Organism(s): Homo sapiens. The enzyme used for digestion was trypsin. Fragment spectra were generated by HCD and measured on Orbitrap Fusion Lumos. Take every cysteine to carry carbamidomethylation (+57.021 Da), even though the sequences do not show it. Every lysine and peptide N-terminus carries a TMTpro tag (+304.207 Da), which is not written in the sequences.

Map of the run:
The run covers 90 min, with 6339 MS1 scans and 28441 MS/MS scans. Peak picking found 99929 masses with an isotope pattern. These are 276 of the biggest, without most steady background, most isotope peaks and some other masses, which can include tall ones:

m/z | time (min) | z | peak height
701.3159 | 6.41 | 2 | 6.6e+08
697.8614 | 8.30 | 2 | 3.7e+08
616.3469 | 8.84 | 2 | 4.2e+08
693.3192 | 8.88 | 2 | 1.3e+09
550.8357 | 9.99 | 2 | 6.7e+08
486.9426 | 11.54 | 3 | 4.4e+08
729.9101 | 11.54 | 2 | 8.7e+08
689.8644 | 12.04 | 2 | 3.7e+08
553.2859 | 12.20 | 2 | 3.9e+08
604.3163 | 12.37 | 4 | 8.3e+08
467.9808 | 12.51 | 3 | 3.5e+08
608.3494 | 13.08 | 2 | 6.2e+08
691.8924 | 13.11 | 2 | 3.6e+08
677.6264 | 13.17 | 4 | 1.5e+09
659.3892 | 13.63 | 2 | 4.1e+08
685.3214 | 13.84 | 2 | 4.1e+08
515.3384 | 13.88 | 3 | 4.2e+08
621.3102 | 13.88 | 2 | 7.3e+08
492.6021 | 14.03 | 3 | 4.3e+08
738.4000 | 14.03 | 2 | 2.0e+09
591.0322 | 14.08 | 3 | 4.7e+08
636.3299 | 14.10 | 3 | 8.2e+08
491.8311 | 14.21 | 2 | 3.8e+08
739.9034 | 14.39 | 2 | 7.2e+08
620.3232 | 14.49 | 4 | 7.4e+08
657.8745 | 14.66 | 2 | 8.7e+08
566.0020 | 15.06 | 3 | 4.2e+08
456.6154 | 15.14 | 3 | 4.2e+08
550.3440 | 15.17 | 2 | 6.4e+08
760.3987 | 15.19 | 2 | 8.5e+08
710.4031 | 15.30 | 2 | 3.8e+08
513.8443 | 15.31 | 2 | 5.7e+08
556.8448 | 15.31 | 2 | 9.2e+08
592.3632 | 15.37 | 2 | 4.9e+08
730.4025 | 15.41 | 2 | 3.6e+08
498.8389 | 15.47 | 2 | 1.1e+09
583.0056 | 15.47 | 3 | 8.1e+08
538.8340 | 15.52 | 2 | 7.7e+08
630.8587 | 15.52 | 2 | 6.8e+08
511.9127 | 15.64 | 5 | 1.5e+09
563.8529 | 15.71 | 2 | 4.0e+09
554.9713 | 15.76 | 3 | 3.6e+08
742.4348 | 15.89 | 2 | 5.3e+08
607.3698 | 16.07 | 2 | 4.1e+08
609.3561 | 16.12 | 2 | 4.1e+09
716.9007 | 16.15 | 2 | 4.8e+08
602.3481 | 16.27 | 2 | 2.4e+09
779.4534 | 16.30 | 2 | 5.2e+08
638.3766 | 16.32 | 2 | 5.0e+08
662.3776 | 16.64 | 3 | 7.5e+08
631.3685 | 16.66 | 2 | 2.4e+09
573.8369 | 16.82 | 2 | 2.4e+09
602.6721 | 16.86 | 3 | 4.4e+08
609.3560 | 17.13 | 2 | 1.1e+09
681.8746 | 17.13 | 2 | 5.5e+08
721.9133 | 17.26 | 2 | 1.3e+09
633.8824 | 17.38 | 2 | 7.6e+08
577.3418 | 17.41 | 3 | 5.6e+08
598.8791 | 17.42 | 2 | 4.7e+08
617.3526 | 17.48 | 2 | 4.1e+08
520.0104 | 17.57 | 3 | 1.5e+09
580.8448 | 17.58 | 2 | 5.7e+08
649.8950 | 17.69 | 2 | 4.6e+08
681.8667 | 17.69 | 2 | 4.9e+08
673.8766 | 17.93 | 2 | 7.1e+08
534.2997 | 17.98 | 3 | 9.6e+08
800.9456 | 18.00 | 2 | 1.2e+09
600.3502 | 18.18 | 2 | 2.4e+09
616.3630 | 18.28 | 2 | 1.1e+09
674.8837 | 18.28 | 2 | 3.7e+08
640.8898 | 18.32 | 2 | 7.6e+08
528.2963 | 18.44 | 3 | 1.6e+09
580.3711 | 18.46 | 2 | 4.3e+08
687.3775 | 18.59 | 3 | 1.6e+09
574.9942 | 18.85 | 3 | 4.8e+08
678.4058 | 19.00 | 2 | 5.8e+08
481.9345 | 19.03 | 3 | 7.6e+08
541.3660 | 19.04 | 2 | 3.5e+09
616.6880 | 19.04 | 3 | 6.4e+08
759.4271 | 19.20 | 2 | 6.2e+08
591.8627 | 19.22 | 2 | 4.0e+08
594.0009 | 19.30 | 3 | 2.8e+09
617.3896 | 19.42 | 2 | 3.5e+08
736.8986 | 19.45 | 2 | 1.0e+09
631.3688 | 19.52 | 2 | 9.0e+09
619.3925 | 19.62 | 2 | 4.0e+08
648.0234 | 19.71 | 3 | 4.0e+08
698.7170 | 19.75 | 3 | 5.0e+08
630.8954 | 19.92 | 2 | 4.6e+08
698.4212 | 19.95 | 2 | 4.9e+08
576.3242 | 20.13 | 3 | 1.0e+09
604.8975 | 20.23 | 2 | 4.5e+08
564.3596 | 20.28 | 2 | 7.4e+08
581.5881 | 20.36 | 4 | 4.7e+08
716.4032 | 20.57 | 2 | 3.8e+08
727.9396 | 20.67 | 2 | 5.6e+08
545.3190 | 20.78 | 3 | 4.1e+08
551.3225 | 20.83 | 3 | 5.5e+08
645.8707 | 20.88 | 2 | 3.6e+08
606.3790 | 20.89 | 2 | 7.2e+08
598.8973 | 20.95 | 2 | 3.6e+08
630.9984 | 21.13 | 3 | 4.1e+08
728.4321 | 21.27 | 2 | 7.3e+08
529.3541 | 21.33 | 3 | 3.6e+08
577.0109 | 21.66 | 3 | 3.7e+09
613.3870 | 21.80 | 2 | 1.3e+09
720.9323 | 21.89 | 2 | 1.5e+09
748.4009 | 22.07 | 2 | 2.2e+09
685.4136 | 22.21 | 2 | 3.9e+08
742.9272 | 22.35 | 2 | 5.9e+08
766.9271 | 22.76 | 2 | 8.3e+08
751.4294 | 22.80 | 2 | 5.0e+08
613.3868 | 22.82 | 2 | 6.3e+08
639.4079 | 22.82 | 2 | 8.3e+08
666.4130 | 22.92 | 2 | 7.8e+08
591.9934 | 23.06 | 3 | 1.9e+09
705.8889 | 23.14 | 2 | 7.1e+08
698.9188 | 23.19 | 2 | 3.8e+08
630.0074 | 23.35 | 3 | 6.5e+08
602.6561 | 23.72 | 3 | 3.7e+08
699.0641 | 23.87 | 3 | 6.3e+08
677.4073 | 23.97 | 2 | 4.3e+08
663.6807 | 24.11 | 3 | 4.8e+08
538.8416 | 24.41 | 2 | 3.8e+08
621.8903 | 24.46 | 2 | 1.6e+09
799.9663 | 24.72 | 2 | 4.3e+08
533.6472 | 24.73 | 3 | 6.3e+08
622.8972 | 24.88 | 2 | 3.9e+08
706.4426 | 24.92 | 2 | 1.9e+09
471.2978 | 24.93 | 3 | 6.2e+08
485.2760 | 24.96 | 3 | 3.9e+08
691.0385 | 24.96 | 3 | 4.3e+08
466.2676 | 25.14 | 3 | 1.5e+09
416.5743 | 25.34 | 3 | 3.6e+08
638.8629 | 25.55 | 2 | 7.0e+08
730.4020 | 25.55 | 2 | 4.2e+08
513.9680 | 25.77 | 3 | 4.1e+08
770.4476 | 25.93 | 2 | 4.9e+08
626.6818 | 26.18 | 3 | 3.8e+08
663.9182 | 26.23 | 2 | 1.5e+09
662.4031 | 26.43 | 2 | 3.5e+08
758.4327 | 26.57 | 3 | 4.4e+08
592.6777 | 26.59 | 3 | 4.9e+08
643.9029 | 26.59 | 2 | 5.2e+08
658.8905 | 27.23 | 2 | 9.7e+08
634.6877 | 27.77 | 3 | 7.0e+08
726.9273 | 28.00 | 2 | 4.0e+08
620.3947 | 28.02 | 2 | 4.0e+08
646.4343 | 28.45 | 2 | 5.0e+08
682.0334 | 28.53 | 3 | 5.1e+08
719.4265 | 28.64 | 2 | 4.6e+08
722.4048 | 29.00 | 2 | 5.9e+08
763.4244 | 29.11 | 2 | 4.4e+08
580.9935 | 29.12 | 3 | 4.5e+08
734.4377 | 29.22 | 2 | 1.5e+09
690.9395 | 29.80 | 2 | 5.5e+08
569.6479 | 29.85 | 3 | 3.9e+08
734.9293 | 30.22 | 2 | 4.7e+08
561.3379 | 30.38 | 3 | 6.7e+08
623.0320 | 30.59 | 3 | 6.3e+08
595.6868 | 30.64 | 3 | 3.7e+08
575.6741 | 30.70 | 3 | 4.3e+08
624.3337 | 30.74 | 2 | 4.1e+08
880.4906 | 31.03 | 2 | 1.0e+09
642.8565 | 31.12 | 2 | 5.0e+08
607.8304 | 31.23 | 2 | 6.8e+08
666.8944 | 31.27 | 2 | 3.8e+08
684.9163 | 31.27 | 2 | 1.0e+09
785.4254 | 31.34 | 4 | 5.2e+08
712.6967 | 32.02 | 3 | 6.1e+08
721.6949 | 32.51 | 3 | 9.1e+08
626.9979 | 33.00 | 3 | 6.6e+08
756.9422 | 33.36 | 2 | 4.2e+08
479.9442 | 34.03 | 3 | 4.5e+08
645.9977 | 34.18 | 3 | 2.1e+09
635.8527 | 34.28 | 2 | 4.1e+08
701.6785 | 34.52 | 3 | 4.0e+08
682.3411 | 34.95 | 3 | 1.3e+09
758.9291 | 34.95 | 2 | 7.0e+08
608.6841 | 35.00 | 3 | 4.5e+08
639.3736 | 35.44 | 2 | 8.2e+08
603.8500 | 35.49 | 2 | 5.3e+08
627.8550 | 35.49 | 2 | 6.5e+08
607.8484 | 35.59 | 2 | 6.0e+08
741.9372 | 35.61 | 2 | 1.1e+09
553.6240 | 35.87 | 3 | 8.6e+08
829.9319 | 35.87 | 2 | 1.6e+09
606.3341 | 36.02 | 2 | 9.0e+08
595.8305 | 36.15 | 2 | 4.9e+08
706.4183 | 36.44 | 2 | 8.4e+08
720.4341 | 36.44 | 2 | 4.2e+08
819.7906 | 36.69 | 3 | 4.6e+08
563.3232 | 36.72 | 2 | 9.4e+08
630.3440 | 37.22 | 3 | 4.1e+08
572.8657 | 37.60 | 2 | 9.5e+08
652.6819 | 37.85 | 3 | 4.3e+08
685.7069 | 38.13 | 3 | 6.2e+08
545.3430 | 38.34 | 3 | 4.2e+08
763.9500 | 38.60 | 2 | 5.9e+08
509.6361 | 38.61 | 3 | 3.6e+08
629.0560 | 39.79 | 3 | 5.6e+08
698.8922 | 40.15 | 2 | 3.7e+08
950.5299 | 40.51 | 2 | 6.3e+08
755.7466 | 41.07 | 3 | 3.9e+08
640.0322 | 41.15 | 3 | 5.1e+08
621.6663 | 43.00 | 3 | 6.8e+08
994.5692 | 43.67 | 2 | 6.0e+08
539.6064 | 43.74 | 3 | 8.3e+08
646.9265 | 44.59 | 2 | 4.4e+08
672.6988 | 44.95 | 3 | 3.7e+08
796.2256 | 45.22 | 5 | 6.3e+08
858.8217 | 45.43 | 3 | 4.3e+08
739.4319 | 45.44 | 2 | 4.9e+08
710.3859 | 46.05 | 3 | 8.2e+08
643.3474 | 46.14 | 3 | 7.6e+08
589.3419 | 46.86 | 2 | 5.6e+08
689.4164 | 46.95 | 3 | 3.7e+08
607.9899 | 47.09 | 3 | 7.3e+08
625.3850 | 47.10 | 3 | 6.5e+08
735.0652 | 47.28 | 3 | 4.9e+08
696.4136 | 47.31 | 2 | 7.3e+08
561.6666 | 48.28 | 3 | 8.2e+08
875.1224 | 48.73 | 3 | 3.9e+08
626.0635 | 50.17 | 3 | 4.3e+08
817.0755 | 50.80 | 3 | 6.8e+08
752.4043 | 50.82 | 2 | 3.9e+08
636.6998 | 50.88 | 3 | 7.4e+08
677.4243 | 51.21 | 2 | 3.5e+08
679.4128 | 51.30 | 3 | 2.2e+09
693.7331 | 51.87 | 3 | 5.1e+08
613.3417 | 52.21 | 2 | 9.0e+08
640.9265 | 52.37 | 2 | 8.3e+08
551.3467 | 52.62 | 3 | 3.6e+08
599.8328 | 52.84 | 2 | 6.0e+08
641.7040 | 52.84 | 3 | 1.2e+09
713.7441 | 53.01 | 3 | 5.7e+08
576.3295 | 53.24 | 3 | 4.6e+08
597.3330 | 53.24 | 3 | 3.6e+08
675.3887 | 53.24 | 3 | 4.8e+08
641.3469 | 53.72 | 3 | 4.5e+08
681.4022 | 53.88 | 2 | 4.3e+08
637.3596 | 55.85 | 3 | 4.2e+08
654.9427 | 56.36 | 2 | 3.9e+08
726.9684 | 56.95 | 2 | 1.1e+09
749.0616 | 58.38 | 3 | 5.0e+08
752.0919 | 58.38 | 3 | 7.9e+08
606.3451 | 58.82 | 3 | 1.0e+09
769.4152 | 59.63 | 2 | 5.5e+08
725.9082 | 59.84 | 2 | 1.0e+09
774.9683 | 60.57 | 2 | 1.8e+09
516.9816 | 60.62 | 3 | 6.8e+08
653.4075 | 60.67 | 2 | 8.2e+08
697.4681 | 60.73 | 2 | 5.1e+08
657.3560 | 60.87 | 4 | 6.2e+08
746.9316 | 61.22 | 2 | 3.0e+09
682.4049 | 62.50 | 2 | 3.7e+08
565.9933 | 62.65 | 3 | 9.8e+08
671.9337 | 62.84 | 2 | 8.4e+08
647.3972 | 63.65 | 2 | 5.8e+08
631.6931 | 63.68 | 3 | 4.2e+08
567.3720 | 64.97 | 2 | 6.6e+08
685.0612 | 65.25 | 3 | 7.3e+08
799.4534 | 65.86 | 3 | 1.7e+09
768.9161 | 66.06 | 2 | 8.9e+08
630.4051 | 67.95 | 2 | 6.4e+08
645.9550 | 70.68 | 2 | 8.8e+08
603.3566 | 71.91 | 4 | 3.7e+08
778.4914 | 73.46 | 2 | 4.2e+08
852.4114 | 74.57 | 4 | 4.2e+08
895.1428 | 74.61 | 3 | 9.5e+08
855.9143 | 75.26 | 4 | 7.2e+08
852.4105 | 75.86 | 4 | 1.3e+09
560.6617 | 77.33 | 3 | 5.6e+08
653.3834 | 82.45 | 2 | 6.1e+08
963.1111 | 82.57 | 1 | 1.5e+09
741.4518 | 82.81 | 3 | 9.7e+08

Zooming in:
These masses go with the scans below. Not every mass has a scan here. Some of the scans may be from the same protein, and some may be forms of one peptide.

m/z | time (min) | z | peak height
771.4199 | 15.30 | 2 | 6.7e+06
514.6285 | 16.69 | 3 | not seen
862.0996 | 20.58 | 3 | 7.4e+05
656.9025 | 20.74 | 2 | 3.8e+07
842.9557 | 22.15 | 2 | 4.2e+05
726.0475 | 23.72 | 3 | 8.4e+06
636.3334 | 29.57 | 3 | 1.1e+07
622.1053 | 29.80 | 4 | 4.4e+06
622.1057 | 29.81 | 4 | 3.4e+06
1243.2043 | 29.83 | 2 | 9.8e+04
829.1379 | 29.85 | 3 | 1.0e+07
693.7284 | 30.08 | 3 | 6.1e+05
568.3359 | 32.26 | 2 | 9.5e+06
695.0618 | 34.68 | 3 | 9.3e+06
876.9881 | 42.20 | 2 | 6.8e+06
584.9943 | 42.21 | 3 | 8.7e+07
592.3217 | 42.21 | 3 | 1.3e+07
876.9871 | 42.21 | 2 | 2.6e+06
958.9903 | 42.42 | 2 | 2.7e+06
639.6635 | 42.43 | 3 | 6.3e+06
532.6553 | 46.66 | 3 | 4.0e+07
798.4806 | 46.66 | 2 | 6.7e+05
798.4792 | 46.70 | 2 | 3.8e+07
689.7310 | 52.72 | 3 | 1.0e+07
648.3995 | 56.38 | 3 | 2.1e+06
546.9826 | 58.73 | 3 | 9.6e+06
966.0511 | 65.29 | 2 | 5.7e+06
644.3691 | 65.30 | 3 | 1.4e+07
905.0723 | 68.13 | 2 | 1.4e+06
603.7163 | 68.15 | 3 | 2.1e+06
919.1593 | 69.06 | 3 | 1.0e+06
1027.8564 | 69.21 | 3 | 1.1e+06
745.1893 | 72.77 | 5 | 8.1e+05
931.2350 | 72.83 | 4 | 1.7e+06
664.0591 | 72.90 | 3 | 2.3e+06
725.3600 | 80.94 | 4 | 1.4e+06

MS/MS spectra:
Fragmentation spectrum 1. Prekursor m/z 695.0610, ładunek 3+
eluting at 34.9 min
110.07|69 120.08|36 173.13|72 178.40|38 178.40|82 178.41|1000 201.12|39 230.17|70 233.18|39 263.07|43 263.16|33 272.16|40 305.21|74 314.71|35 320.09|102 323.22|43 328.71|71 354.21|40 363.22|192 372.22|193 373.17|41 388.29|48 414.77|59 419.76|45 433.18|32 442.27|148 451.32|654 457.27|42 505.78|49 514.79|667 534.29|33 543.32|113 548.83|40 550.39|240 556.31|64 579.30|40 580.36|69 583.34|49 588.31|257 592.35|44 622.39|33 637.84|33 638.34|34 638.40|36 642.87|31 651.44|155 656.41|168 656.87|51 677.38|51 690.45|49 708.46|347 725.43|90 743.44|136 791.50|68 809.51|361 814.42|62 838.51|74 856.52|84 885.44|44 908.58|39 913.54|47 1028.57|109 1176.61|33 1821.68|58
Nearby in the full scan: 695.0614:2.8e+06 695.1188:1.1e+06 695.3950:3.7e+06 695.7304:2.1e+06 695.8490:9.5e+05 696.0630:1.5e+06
Fragment ions:
451.32 → y1
550.39 → y2
651.44 → y3
708.46 → y4
809.51 → y5
908.58 → y6
442.27 → b1
543.32 → b2
272.16 → b2++
656.41 → b3
328.71 → b3++
743.44 → b4
372.22 → b4++
856.52 → b5
913.54 → b6
457.27 → b6++
1028.57 → b7
514.79 → b7++
588.31 → b8++
637.84 → b9++
690.45 → y4-H2O
791.50 → y5-H2O
263.16 → b2-H2O++
638.40 → b3-H2O
725.43 → b4-H2O
363.22 → b4-H2O++
838.51 → b5-H2O
419.76 → b5-H2O++
505.78 → b7-H2O++
579.30 → b8-H2O++
173.13 → int LS-CO
201.12 → int LS
263.07 → int DM[+15.9949]
320.09 → int GDM[+15.9949]
373.17 → int SIGD
433.18 → int IGDM[+15.9949]
110.07 → H immonium
305.21 → intact tag
638.34 → b9++ M+1
Proposed sequence: HTLSIGDM[+15.9949]VTGTVK 99%
Source protein: Protein RRP5 homolog (PDCD11, Q14690)

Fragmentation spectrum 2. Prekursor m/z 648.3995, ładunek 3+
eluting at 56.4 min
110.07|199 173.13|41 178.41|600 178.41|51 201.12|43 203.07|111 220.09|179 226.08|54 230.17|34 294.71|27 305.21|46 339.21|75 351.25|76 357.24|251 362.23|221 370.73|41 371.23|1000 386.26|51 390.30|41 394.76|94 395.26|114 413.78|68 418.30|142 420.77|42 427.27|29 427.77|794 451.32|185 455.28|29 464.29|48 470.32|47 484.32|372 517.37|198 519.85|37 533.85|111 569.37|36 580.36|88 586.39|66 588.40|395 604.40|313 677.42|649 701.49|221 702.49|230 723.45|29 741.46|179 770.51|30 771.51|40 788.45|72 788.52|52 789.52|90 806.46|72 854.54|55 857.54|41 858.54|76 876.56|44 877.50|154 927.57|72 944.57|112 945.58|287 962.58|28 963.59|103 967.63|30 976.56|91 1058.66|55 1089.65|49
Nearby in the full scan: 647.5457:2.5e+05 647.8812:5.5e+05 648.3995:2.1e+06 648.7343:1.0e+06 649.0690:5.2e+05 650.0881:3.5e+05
Fragment ions:
451.32 → y1
580.36 → y2
677.42 → y3
339.21 → y3++
806.46 → y4
877.50 → y5
976.56 → y6
1089.65 → y7
418.30 → b1
517.37 → b2
604.40 → b3
741.46 → b4
371.23 → b4++
854.54 → b5
427.77 → b5++
967.63 → b6
484.32 → b6++
533.85 → b7++
569.37 → b8++
788.45 → y4-H2O
586.39 → b3-H2O
723.45 → b4-H2O
362.23 → b4-H2O++
390.30 → a1
110.07 → H immonium
305.21 → intact tag
Proposed sequence: IVSHLLVAEPEK 99%
Source protein: Estrogen-related receptor gamma (ESRRG, P62508)

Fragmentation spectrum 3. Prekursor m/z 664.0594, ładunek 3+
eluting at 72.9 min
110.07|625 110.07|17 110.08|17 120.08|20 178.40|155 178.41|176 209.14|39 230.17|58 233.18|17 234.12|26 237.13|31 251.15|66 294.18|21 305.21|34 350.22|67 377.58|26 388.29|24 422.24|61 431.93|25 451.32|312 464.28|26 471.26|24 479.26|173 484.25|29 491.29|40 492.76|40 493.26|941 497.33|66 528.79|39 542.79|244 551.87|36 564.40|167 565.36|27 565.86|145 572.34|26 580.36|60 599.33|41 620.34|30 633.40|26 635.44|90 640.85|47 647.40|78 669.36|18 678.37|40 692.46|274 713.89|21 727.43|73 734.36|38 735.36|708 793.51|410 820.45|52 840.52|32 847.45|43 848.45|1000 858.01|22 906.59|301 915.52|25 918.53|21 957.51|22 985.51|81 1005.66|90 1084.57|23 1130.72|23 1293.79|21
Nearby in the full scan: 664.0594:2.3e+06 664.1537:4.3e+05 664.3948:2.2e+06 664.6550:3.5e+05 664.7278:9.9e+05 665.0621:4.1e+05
Fragment ions:
451.32 → y1
564.40 → y2
635.44 → y3
692.46 → y4
793.51 → y5
906.59 → y6
1005.66 → y7
491.29 → b1
620.34 → b2
735.36 → b3
848.45 → b4
985.51 → b5
493.26 → b5++
1084.57 → b6
542.79 → b6++
599.33 → b7++
678.37 → b9++
713.89 → b10++
484.25 → b5-H2O++
640.85 → b8-H2O++
669.36 → b9-H2O++
820.45 → a4
957.51 → a5
209.14 → int HV-CO
237.13 → int HV
251.15 → int IH
350.22 → int IHV
110.07 → H immonium
305.21 → intact tag
Proposed sequence: WEDIHVITGALK 99%
Source protein: Rho GTPase-activating protein 12 (ARHGAP12, Q8IWW6)

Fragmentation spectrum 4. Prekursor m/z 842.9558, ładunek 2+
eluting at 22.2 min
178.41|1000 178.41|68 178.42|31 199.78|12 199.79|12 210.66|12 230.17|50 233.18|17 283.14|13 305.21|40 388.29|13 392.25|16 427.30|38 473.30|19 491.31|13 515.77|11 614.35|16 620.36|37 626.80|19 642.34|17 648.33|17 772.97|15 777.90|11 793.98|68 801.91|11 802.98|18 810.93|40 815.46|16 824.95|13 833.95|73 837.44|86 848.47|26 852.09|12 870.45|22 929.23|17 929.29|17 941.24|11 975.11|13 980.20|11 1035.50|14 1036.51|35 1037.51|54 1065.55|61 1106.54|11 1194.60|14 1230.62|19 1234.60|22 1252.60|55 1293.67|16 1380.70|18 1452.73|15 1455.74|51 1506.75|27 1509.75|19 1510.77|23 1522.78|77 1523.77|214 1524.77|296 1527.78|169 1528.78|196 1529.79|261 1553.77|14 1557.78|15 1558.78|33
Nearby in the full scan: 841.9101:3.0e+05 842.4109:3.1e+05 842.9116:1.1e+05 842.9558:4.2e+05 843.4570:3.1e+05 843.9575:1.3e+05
Fragment ions:
815.46 → y5
1065.55 → y7
1194.60 → y8
1293.67 → y9
392.25 → b1
491.31 → b2
620.36 → b3
870.45 → b5
1234.60 → b9
473.30 → b2-H2O
833.95 → precursor-H2O++
305.21 → intact tag
Proposed sequence: SVEVEGYGSK with a sodium ion in place of a proton (+21.982 Da); the site is not settled 40%
Source protein: ATP-dependent RNA helicase DHX30 (DHX30, Q7L2E3), if the peptide is right

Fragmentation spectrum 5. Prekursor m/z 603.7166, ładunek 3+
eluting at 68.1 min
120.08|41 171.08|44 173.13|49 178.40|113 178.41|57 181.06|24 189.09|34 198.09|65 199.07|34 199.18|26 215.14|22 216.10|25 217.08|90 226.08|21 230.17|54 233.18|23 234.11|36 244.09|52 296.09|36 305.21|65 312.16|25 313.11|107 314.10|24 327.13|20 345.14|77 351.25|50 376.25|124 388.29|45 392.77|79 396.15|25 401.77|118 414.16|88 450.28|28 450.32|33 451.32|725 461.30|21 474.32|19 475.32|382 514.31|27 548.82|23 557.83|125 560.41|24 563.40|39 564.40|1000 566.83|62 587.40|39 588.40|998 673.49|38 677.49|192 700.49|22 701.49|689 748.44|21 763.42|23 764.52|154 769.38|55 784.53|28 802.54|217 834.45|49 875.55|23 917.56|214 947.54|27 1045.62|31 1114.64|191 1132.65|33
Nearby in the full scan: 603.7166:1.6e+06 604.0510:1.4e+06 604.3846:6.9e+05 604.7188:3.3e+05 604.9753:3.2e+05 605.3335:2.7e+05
Fragment ions:
451.32 → y1
564.40 → y2
677.49 → y3
764.52 → y4
376.25 → b1
475.32 → b2
588.40 → b3
701.49 → b4
802.54 → b5
917.56 → b6
1045.62 → b7
1132.65 → b8
875.55 → y5-NH3
784.53 → b5-H2O
1114.64 → b8-H2O
560.41 → a3
673.49 → a4
189.09 → int TD-CO
198.09 → int QS-H2O
199.07 → int TD-H2O
215.14 → int IT
216.10 → int QS
217.08 → int TD
244.09 → int DQ
327.13 → int TDQ-H2O
345.14 → int TDQ
305.21 → intact tag
Proposed sequence: AVLITDQSILK 99%
Source protein: Rab proteins geranylgeranyltransferase component A 2 (CHML, P26374)

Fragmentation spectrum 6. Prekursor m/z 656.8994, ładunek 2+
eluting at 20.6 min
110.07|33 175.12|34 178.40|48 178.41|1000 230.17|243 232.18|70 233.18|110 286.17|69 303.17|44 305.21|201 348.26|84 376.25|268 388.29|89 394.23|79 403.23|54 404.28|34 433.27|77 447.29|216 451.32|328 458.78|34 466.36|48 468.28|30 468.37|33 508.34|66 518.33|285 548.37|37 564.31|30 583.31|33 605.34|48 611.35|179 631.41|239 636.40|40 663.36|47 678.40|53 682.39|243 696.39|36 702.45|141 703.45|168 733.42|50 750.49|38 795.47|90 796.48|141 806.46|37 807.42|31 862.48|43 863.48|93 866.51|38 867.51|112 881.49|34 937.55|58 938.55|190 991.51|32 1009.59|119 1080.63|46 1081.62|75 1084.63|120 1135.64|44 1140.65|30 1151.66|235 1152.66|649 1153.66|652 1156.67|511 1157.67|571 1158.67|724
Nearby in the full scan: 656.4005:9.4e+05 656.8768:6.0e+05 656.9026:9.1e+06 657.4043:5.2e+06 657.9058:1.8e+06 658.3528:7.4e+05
Fragment ions:
451.32 → y1
611.35 → y2
682.39 → y3
795.47 → y4
866.51 → y5
937.55 → y6
376.25 → b1
447.29 → b2
518.33 → b3
631.41 → b4
702.45 → b5
862.48 → b6
348.26 → a1
305.21 → intact tag
Proposed sequence: AAALACK 99%
Source protein: ATP-dependent RNA helicase DHX30 (DHX30, Q7L2E3)

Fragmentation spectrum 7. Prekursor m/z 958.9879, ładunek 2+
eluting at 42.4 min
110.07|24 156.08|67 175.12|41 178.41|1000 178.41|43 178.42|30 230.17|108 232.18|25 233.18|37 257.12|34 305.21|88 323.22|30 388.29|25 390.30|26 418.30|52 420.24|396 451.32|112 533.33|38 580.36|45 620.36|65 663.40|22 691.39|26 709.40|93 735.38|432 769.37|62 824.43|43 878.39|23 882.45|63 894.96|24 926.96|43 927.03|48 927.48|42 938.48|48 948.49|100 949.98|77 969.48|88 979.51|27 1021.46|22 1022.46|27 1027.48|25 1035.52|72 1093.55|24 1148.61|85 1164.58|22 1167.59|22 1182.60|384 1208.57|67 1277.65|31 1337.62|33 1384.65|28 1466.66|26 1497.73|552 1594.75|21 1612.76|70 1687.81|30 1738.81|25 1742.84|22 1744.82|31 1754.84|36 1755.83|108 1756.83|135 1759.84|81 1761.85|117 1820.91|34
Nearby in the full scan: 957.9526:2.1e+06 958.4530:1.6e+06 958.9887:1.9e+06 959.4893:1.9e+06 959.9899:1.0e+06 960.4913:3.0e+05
Fragment ions:
451.32 → y1
580.36 → y2
709.40 → y3
824.43 → y4
938.48 → y5
1182.60 → y7
1384.65 → y9
1497.73 → y10
420.24 → b1
533.33 → b2
620.36 → b3
735.38 → b4
979.51 → b6
1093.55 → b7
1208.57 → b8
1337.62 → b9
1466.66 → b10
691.39 → y3-H2O
1164.58 → y7-H2O
949.98 → precursor-H2O++
305.21 → intact tag
Proposed sequence: DLSDPFNDEEK 99%
Source protein: Ubinuclein-1 (UBN1, Q9NPG3)

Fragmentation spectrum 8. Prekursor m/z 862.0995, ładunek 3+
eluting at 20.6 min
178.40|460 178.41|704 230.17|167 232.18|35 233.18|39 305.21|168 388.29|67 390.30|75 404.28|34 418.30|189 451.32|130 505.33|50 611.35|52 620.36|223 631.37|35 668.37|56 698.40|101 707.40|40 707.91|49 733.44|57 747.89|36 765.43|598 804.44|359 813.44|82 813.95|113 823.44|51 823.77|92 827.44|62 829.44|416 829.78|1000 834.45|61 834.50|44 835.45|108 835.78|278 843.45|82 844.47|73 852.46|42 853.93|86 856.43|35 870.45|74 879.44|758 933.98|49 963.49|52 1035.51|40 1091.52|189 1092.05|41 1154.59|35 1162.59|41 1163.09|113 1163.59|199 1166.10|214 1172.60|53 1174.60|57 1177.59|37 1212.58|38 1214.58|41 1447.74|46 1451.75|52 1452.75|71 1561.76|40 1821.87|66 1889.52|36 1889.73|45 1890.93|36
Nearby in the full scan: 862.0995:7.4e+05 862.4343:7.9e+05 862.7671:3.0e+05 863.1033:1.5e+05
Fragment ions:
451.32 → y1
611.35 → y2
668.37 → y3
765.43 → y4
418.30 → b1
505.33 → b2
620.36 → b3
707.40 → b4
879.44 → b6
1091.52 → b8
834.45 → y5-H3PO4
963.49 → y6-H3PO4
698.40 → y7-H3PO4++
804.44 → y9-H3PO4++
933.98 → y12-H3PO4++
390.30 → a1
829.44 → precursor-H3PO4+++
856.43 → precursor-NH3+++
305.21 → intact tag
829.78 → precursor-H3PO4+++ M+1
Proposed sequence: LSDSGDPDKES[+79.9663]PGCK 85%
Source protein: Homeobox protein unc-4 homolog (UNCX, A6NJT0)

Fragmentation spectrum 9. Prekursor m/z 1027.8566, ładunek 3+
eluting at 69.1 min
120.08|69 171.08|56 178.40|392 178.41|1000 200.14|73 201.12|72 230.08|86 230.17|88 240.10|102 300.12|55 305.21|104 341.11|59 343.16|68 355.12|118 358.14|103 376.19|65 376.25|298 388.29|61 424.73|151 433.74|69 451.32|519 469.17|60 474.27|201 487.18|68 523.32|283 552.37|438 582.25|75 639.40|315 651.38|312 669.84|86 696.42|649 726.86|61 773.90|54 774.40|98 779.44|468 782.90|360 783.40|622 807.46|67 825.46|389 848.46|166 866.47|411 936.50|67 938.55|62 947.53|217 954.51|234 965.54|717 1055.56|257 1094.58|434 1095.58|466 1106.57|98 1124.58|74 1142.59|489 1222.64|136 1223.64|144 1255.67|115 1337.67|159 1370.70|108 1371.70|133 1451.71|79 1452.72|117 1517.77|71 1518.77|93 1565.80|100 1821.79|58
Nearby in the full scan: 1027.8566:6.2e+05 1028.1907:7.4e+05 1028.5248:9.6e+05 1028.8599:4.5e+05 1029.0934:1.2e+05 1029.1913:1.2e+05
Fragment ions:
451.32 → y1
552.37 → y2
639.40 → y3
696.42 → y4
825.46 → y5
954.51 → y6
1055.56 → y7
1142.59 → y8
1255.67 → y9
1370.70 → y10
1517.77 → y11
376.25 → b1
523.32 → b2
651.38 → b3
779.44 → b4
866.47 → b5
965.54 → b6
1094.58 → b7
1222.64 → b8
1337.67 → b9
1451.71 → b10
807.46 → y5-H2O
936.50 → y6-H2O
1124.58 → y8-H2O
848.46 → b5-H2O
947.53 → b6-H2O
201.12 → int IS
230.08 → int DN
343.16 → int DNL
358.14 → int QDN
376.19 → int LFD
487.18 → int EQDN
120.08 → F immonium
305.21 → intact tag
1095.58 → b7 M+1
1223.64 → b8 M+1
1371.70 → y10 M+1
1452.72 → b10 M+1
1518.77 → y11 M+1
Proposed sequence: AFQQSVEQDNLFDISTEEGSTK 99%
Source protein: Protein RRP5 homolog (PDCD11, Q14690)

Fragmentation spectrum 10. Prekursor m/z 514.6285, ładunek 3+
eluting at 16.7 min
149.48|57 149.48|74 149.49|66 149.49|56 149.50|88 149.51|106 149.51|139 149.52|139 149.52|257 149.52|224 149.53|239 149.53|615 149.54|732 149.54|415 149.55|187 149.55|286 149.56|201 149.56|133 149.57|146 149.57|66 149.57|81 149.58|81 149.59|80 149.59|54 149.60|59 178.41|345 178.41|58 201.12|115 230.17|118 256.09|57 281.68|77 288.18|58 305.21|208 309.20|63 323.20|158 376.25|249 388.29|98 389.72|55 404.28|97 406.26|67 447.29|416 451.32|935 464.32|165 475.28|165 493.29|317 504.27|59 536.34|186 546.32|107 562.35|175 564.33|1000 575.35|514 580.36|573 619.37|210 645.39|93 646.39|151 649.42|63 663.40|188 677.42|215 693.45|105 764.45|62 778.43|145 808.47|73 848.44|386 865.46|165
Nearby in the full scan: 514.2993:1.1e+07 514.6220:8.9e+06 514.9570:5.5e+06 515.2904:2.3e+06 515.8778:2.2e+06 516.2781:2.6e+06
Fragment ions:
451.32 → y1
580.36 → y2
404.28 → b1
619.37 → b3
562.35 → y2-H2O
281.68 → y2-H2O++
305.21 → intact tag
Proposed sequence: VTNVDEEK 95%
Source protein: Protein RRP5 homolog (PDCD11, Q14690)

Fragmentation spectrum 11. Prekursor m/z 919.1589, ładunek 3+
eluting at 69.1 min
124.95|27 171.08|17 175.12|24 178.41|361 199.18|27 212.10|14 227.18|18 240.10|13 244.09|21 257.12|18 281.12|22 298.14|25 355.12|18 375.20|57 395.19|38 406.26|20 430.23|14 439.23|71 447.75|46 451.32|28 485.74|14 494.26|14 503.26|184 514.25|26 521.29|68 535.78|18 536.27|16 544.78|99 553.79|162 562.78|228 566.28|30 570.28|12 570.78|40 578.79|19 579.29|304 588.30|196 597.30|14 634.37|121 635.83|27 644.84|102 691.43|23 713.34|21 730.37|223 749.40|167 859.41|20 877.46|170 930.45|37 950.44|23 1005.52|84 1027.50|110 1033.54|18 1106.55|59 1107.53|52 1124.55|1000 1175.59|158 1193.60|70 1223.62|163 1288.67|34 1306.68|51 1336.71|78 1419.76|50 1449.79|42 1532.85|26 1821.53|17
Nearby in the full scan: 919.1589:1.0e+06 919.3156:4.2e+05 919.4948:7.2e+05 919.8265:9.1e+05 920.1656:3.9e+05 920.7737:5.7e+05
Fragment ions:
175.12 → y1
730.37 → y7
859.41 → y8
930.45 → y9
1027.50 → y10
514.25 → y10++
1124.55 → y11
562.78 → y11++
1223.62 → y12
1336.71 → y13
1449.79 → y14
406.26 → b1
521.29 → b2
634.37 → b3
749.40 → b4
877.46 → b5
1005.52 → b6
1193.60 → b8
1306.68 → b9
1419.76 → b10
1532.85 → b11
713.34 → y7-NH3
1107.53 → y11-NH3
1288.67 → b9-H2O
199.18 → int IL-CO
227.18 → int IL
244.09 → int DQ
257.12 → int QQ
298.14 → int PAE
395.19 → int PPAE
430.23 → int QTSI
Proposed sequence: TDLDQQTSILIVPPAEPGACAVR 99%
Source protein: Rab proteins geranylgeranyltransferase component A 2 (CHML, P26374)

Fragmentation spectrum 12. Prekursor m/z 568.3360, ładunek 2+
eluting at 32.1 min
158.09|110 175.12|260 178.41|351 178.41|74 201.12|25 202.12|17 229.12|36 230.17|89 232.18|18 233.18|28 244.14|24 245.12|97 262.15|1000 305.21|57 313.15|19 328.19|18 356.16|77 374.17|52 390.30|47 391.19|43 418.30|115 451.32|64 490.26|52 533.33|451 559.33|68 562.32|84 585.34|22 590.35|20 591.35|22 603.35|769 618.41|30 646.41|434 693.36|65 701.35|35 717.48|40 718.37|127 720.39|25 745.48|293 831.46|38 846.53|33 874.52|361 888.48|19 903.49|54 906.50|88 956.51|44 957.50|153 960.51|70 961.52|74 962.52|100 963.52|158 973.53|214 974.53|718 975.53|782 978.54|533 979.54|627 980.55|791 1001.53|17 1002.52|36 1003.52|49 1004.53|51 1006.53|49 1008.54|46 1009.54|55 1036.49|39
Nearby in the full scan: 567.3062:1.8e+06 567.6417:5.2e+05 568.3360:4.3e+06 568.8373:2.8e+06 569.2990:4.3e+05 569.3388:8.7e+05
Fragment ions:
175.12 → y1
262.15 → y2
391.19 → y3
490.26 → y4
603.35 → y5
718.37 → y6
418.30 → b1
533.33 → b2
646.41 → b3
745.48 → b4
874.52 → b5
158.09 → y1-NH3
244.14 → y2-H2O
245.12 → y2-NH3
374.17 → y3-NH3
585.34 → y5-H2O
701.35 → y6-NH3
390.30 → a1
618.41 → a3
717.48 → a4
846.53 → a5
559.33 → precursor-H2O++
201.12 → int DL-CO
229.12 → int DL
328.19 → int DLV
305.21 → intact tag
Proposed sequence: LDLVESR 99%
Source protein: Homeobox protein unc-4 homolog (UNCX, A6NJT0)

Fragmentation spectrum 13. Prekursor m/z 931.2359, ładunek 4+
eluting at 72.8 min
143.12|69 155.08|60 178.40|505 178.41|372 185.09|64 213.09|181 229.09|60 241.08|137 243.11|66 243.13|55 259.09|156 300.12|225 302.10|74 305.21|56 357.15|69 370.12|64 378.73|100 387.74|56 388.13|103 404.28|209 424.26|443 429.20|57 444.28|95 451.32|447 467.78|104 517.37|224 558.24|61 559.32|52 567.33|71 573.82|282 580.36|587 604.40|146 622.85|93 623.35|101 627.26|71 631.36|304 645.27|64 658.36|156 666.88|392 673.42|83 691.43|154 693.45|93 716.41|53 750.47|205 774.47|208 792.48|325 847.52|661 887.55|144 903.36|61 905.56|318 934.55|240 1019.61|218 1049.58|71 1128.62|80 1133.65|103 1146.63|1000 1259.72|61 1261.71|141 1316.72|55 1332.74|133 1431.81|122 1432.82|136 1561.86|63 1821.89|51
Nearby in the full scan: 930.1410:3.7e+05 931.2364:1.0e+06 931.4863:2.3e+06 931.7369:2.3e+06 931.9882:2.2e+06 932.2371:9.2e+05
Fragment ions:
451.32 → y1
580.36 → y2
693.45 → y3
750.47 → y4
847.52 → y5
424.26 → y5++
934.55 → y6
467.78 → y6++
1049.58 → y7
1146.63 → y8
573.82 → y8++
1259.72 → y9
404.28 → b1
517.37 → b2
604.40 → b3
691.43 → b4
792.48 → b5
905.56 → b6
1019.61 → b7
1133.65 → b8
1261.71 → b9
1332.74 → b10
1431.81 → b11
1128.62 → y8-H2O
673.42 → b4-H2O
774.47 → b5-H2O
887.55 → b6-H2O
155.08 → int PG
185.09 → int SP
213.09 → int PD
229.09 → int NN
241.08 → int EE-H2O
243.11 → int NQ
243.13 → int IE
259.09 → int EE
300.12 → int PDS
302.10 → int DEG
357.15 → int NNQ
370.12 → int EEE-H2O
388.13 → int EEE
429.20 → int EGIE
305.21 → intact tag
1432.82 → b11 M+1
Proposed sequence: VLSSTINNQAVETDEGIEEEIPDSPGIEK 99%
Source protein: Rho GTPase-activating protein 12 (ARHGAP12, Q8IWW6)

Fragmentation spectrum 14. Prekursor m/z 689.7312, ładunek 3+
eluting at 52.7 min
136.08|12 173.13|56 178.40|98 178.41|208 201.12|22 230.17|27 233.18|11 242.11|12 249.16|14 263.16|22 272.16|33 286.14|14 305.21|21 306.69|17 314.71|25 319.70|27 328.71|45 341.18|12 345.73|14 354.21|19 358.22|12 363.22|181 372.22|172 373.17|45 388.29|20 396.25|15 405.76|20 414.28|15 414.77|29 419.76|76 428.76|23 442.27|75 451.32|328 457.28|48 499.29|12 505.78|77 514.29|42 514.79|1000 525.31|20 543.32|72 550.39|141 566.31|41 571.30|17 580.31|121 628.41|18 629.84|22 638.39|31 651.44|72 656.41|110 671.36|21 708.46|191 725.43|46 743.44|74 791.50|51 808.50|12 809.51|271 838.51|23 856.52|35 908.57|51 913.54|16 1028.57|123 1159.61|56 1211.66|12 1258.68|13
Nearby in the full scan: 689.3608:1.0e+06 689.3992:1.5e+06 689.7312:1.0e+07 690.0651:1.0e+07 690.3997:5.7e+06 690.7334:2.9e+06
Against scan 1, this peptide measures about 15.99 Da lighter. Shared peaks include scan 1's b7, b7++, y1, y2, y3, y4, y5 and y6. Shifted by that mass, divided by the ion's charge: scan 1's b8++ to 580.31, b9++ to 629.84.
Fragment ions:
451.32 → y1
550.39 → y2
651.44 → y3
708.46 → y4
809.51 → y5
908.57 → y6
1211.66 → y9
442.27 → b1
543.32 → b2
272.16 → b2++
656.41 → b3
328.71 → b3++
743.44 → b4
372.22 → b4++
856.52 → b5
428.76 → b5++
913.54 → b6
457.28 → b6++
1028.57 → b7
514.79 → b7++
1159.61 → b8
580.31 → b8++
1258.68 → b9
629.84 → b9++
345.73 → y4-H2O++
791.50 → y5-H2O
396.25 → y5-H2O++
525.31 → b2-H2O
263.16 → b2-H2O++
638.39 → b3-H2O
319.70 → b3-H2O++
725.43 → b4-H2O
363.22 → b4-H2O++
838.51 → b5-H2O
419.76 → b5-H2O++
505.78 → b7-H2O++
571.30 → b8-H2O++
671.36 → b10-H2O++
414.28 → a1
628.41 → a3
173.13 → int LS-CO
201.12 → int LS
286.14 → int IGD
373.17 → int SIGD
305.21 → intact tag
Proposed sequence: HTLSIGDMVTGTVK 99%
Source protein: Protein RRP5 homolog (PDCD11, Q14690)

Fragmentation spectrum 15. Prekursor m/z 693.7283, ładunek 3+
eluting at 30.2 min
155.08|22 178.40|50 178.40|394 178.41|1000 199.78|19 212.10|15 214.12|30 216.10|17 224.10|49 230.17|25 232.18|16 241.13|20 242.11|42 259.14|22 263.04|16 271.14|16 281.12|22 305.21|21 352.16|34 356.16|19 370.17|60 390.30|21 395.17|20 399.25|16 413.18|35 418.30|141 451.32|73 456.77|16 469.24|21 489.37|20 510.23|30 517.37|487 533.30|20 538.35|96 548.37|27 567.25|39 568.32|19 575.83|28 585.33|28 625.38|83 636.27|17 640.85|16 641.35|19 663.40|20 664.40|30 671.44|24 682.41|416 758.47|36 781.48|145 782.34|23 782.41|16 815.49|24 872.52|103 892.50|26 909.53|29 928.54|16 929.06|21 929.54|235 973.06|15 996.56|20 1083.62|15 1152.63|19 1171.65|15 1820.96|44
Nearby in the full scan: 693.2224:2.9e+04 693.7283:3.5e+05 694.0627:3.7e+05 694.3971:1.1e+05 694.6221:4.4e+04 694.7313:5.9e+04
Fragment ions:
451.32 → y1
538.35 → y2
625.38 → y3
682.41 → y4
781.48 → y5
909.53 → y6
996.56 → y7
575.83 → y9++
418.30 → b1
517.37 → b2
671.44 → b4
758.47 → b5
815.49 → b6
872.52 → b7
929.54 → b8
1083.62 → b10
664.40 → y4-H2O
892.50 → y6-NH3
1152.63 → b11-H2O
390.30 → a1
489.37 → a2
155.08 → int PG
212.10 → int GGP
216.10 → int SQ
224.10 → int PGS-H2O
242.11 → int PGS
356.16 → int PGSGG
370.17 → int PGSQ
413.18 → int PGSGGG
469.24 → int PGSQV
305.21 → intact tag
Proposed sequence: LVPGSGGGPGSQVGSSK 99%
Source protein: Protein phosphatase 1 regulatory subunit 26 (PPP1R26, Q5T8A7)

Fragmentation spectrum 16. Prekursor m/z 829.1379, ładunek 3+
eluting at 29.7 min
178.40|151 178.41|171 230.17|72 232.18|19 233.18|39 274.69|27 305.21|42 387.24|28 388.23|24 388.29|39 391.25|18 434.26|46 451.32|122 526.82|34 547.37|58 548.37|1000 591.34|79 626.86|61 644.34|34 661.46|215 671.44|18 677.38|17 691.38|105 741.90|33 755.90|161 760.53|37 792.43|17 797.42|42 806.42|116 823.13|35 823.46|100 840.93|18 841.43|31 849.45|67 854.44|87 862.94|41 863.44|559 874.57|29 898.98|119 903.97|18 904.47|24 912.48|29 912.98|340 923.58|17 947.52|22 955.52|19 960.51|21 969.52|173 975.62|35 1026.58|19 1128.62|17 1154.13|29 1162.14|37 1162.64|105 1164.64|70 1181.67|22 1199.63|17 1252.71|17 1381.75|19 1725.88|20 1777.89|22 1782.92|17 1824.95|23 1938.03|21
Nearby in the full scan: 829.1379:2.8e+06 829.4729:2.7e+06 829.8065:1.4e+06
Fragment ions:
451.32 → y1
548.37 → y2
274.69 → y2++
661.46 → y3
760.53 → y4
874.57 → y5
975.62 → y6
1026.58 → y13++
434.26 → b1
923.58 → b3
526.82 → b4++
1181.67 → b5
591.34 → b5++
1252.71 → b6
626.86 → b6++
1381.75 → b7
691.38 → b7++
755.90 → b8++
806.42 → b9++
1725.88 → b10
863.44 → b10++
1824.95 → b11
912.98 → b11++
1938.03 → b12
969.52 → b12++
1164.64 → b5-NH3
797.42 → b9-H2O++
854.44 → b10-H2O++
903.97 → b11-H2O++
904.47 → b11-NH3++
960.51 → b12-H2O++
823.13 → precursor-H2O+++
823.46 → precursor-NH3+++
305.21 → intact tag
Proposed sequence: EGKEEAEETNVLPK 99%
Source protein: Protein RRP5 homolog (PDCD11, Q14690)

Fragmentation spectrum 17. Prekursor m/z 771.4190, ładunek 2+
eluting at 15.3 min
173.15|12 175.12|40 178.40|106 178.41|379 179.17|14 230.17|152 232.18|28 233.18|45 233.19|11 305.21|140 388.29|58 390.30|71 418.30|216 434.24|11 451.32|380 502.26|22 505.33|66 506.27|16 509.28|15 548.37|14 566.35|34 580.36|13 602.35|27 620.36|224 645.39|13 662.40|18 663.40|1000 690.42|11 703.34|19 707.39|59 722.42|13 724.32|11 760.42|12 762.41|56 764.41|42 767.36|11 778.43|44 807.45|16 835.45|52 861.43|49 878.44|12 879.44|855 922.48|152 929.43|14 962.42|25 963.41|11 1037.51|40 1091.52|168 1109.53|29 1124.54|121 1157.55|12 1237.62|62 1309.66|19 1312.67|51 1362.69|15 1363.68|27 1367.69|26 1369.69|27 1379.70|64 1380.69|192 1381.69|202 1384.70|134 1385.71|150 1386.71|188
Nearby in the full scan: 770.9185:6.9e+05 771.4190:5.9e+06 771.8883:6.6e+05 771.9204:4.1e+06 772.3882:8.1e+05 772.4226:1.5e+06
Against scan 8, this peptide measures about 1042.45 Da lighter. Recurring here: that scan's b1, b2, b3, b4, b6, b8 and y1.
Fragment ions:
451.32 → y1
566.35 → y2
663.40 → y3
778.43 → y4
835.45 → y5
922.48 → y6
1037.51 → y7
1124.54 → y8
418.30 → b1
505.33 → b2
620.36 → b3
707.39 → b4
764.41 → b5
879.44 → b6
1091.52 → b8
645.39 → y3-H2O
760.42 → y4-H2O
602.35 → b3-H2O
861.43 → b6-H2O
390.30 → a1
762.41 → precursor-H2O++
305.21 → intact tag
Proposed sequence: LSDSGDPDK 99%
Source protein: Homeobox protein unc-4 homolog (UNCX, A6NJT0)

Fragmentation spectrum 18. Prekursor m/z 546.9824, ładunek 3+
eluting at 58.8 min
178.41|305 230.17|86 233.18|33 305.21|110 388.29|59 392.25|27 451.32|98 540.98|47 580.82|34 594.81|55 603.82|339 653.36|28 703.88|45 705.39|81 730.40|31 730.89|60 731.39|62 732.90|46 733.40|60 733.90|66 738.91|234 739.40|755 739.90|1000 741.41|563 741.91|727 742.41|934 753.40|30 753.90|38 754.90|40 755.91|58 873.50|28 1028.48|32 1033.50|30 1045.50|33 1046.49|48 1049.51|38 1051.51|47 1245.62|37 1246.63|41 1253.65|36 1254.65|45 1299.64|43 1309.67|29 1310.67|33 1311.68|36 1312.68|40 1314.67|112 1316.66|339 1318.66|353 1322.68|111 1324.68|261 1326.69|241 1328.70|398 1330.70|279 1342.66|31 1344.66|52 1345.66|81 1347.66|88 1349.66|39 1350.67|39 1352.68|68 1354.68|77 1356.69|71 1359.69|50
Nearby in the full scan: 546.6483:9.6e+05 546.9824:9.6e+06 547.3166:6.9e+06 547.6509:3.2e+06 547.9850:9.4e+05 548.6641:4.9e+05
Fragment ions: -
Proposed sequence: no peptide assigned

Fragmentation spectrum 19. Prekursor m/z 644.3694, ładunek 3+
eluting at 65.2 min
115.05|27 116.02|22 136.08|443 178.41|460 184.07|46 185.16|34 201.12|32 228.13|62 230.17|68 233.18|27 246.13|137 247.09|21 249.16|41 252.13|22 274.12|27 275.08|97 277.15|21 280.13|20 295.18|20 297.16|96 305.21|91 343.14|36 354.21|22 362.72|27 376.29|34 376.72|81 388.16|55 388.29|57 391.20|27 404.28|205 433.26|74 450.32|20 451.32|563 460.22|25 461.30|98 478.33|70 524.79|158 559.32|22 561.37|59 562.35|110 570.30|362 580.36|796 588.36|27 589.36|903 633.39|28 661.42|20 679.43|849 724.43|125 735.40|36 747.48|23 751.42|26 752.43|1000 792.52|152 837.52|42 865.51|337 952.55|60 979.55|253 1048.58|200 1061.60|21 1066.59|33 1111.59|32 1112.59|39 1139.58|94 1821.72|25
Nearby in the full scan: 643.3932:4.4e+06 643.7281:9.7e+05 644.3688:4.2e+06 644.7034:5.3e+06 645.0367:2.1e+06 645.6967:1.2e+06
Fragment ions:
451.32 → y1
580.36 → y2
679.43 → y3
792.52 → y4
952.55 → y5
1066.59 → y6
404.28 → b1
461.30 → b2
589.36 → b3
752.43 → b4
865.51 → b5
979.55 → b6
1139.58 → b7
562.35 → y2-H2O
661.42 → y3-H2O
1048.58 → y6-H2O
524.79 → y6-H2O++
735.40 → b4-NH3
376.29 → a1
561.37 → a3
724.43 → a4
837.52 → a5
1111.59 → a7
228.13 → int LN
246.13 → int CI-CO
247.09 → int NC-CO
249.16 → int YL-CO
274.12 → int CI
275.08 → int NC
277.15 → int YL
388.16 → int LNC
391.20 → int YLN
136.08 → Y immonium
305.21 → intact tag
1112.59 → a7 M+1
Proposed sequence: VGQYLNCIVEK 99%
Source protein: Protein RRP5 homolog (PDCD11, Q14690)

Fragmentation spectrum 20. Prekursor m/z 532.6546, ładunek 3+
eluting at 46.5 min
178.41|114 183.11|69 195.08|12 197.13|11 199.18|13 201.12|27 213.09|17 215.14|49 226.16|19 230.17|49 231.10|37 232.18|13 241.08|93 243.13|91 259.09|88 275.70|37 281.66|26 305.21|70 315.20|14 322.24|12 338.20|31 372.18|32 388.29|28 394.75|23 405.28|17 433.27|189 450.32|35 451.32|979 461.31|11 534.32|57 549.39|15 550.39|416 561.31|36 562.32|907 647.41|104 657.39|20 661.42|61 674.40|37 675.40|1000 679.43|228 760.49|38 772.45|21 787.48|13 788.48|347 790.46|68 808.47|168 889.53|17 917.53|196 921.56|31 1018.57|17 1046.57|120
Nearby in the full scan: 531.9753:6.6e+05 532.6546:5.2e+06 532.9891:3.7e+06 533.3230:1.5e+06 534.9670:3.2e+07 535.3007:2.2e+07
Fragment ions:
451.32 → y1
226.16 → y1++
550.39 → y2
275.70 → y2++
679.43 → y3
808.47 → y4
921.56 → y5
433.27 → b1
562.32 → b2
675.40 → b3
788.48 → b4
917.53 → b5
1046.57 → b6
661.42 → y3-H2O
790.46 → y4-H2O
657.39 → b3-H2O
405.28 → a1
534.32 → a2
647.41 → a3
760.49 → a4
889.53 → a5
1018.57 → a6
215.14 → int EL-CO
231.10 → int EE-CO
241.08 → int EE-H2O
243.13 → int EL
259.09 → int EE
372.18 → int LEE
305.21 → intact tag
Proposed sequence: QELLEEVK 99%
Source protein: Vasodilator-stimulated phosphoprotein (VASP, P50552)

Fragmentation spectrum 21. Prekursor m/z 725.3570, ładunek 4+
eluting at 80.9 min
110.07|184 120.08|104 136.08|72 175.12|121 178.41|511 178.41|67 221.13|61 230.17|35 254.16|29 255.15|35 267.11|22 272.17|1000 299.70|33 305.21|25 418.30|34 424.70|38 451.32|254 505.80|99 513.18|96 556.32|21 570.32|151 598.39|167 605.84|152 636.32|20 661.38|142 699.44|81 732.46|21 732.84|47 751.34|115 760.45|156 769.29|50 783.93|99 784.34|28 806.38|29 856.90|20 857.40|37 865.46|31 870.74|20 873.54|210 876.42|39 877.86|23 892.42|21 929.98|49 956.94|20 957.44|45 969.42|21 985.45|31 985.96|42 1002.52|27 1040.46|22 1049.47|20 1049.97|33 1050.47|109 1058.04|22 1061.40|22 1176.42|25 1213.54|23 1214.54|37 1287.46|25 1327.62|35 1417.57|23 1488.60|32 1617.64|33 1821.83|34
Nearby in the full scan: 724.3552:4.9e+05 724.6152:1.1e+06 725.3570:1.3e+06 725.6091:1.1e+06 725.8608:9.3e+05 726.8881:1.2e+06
Fragment ions:
175.12 → y1
272.17 → y2
784.34 → y6
969.42 → y8
1040.46 → y9
418.30 → b1
661.38 → b3
760.45 → b4
873.54 → b5
505.80 → b6++
570.32 → b7++
605.84 → b8++
783.93 → b11++
865.46 → b12++
929.98 → b13++
1058.04 → b16++
876.42 → b20+++
254.16 → y2-H2O
255.15 → y2-NH3
732.46 → a4
267.11 → int HE
513.18 → int HMED
110.07 → H immonium
136.08 → Y immonium
305.21 → intact tag
Proposed sequence: LQDVLHEALQDYEAGQHMEDPR 99%
Source protein: Estrogen-related receptor gamma (ESRRG, P62508)

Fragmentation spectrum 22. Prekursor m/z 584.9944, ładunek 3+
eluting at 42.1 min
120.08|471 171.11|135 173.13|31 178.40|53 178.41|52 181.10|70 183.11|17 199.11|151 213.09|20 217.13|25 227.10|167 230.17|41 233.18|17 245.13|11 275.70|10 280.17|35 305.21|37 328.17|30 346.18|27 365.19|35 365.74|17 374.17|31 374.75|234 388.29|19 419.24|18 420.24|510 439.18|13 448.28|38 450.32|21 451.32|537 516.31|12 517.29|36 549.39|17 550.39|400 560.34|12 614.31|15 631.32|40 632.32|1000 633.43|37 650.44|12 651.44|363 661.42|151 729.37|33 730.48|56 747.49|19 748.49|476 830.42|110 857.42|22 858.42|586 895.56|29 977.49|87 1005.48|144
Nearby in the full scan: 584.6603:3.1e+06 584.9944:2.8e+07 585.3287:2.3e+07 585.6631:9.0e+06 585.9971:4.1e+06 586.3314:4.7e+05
Fragment ions:
451.32 → y1
550.39 → y2
275.70 → y2++
651.44 → y3
748.49 → y4
374.75 → y4++
895.56 → y5
448.28 → y5++
420.24 → b1
517.29 → b2
632.32 → b3
729.37 → b4
858.42 → b5
1005.48 → b6
633.43 → y3-H2O
730.48 → y4-H2O
365.74 → y4-H2O++
614.31 → b3-H2O
830.42 → a5
977.49 → a6
171.11 → int PT-CO
181.10 → int PT-H2O
199.11 → int PT
213.09 → int PD
217.13 → int FP-CO
227.10 → int PE
245.13 → int FP
328.17 → int FPT-H2O
346.18 → int FPT
374.17 → int PEF
439.18 → int PDPE
120.08 → F immonium
305.21 → intact tag
Proposed sequence: DPDPEFPTVK 99%
Source protein: Phosphopentomutase (PGM2, Q96G03)

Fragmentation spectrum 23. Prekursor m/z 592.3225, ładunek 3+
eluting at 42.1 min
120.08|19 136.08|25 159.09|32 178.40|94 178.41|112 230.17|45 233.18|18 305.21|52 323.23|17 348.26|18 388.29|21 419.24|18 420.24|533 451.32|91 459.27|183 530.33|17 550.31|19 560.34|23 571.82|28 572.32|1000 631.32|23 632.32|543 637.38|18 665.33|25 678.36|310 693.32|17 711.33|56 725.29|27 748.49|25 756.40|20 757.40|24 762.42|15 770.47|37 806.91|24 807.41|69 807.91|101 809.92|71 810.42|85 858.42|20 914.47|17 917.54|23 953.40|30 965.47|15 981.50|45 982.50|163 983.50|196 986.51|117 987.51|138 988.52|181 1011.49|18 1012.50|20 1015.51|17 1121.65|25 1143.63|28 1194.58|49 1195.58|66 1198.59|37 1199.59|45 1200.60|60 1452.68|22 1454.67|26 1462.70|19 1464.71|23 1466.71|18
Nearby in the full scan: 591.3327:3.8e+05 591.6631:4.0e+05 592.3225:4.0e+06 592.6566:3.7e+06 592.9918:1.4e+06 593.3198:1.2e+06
Fragment ions: -
Proposed sequence: not identified

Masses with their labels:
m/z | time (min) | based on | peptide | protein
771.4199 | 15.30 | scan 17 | LSDSGDPDK | UNCX
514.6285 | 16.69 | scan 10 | VTNVDEEK | PDCD11
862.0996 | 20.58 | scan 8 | LSDSGDPDKES[+79.9663]PGCK | UNCX
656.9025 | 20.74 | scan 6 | AAALACK | DHX30
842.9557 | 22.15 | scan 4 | SVEVEGYGSK and a sodium ion in place of a proton (+21.982 Da), position not fixed by the fragments (only a guess) | DHX30, if the peptide is right
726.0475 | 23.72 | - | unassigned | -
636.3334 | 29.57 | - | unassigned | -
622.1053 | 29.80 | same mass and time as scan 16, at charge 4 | EGKEEAEETNVLPK | PDCD11
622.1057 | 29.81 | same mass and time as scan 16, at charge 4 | EGKEEAEETNVLPK | PDCD11
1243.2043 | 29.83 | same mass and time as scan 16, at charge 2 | EGKEEAEETNVLPK | PDCD11
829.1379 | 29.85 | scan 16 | EGKEEAEETNVLPK | PDCD11
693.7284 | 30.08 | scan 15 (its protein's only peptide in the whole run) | LVPGSGGGPGSQVGSSK | PPP1R26 (rests on one peptide)
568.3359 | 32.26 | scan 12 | LDLVESR | UNCX
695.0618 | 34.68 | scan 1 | HTLSIGDM[+15.9949]VTGTVK | PDCD11
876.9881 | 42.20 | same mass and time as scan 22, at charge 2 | DPDPEFPTVK | PGM2
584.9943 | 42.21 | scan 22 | DPDPEFPTVK | PGM2
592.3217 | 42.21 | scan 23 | unassigned | -
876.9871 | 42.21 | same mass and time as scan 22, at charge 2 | DPDPEFPTVK | PGM2
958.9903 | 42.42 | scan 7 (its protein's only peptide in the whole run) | DLSDPFNDEEK | UBN1 (rests on one peptide)
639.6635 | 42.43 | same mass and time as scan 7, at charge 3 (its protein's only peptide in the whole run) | DLSDPFNDEEK | UBN1 (rests on one peptide)
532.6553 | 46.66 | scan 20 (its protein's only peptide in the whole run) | QELLEEVK | VASP (rests on one peptide)
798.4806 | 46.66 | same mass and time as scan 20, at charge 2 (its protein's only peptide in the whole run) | QELLEEVK | VASP (rests on one peptide)
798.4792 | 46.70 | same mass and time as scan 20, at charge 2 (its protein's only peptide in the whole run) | QELLEEVK | VASP (rests on one peptide)
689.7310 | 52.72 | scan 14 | HTLSIGDMVTGTVK | PDCD11
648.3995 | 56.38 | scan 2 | IVSHLLVAEPEK | ESRRG
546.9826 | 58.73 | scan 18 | unassigned | -
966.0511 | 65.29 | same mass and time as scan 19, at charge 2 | VGQYLNCIVEK | PDCD11
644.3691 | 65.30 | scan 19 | VGQYLNCIVEK | PDCD11
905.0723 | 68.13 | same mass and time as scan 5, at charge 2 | AVLITDQSILK | CHML
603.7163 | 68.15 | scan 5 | AVLITDQSILK | CHML
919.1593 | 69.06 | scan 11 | TDLDQQTSILIVPPAEPGACAVR | CHML
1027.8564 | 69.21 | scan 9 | AFQQSVEQDNLFDISTEEGSTK | PDCD11
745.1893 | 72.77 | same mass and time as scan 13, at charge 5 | VLSSTINNQAVETDEGIEEEIPDSPGIEK | ARHGAP12
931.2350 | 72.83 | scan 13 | VLSSTINNQAVETDEGIEEEIPDSPGIEK | ARHGAP12
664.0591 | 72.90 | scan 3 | WEDIHVITGALK | ARHGAP12
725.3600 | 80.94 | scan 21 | LQDVLHEALQDYEAGQHMEDPR | ESRRG

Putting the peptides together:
- Scans 1, 9, 10, 14, 16 and 19: 5 peptides of Protein RRP5 homolog (PDCD11, Q14690). These scans cover residues 22-43, 235-245, 783-790, 1031-1044 and 1506-1519 of its 1871 residues.
- Scans 2 and 21: 2 peptides of Estrogen-related receptor gamma (ESRRG, P62508). These scans cover residues 237-248 and 391-412 of its 458 residues.
- Scans 3 and 13: 2 peptides of Rho GTPase-activating protein 12 (ARHGAP12, Q8IWW6). These scans cover residues 569-597 and 720-731 of its 846 residues.
- Scans 5 and 11: 2 peptides of Rab proteins geranylgeranyltransferase component A 2 (CHML, P26374). These scans cover residues 457-490 of its 656 residues.
- Scans 8, 12 and 17: 3 peptides of Homeobox protein unc-4 homolog (UNCX, A6NJT0). These scans cover residues 90-104 and 142-148 of its 531 residues.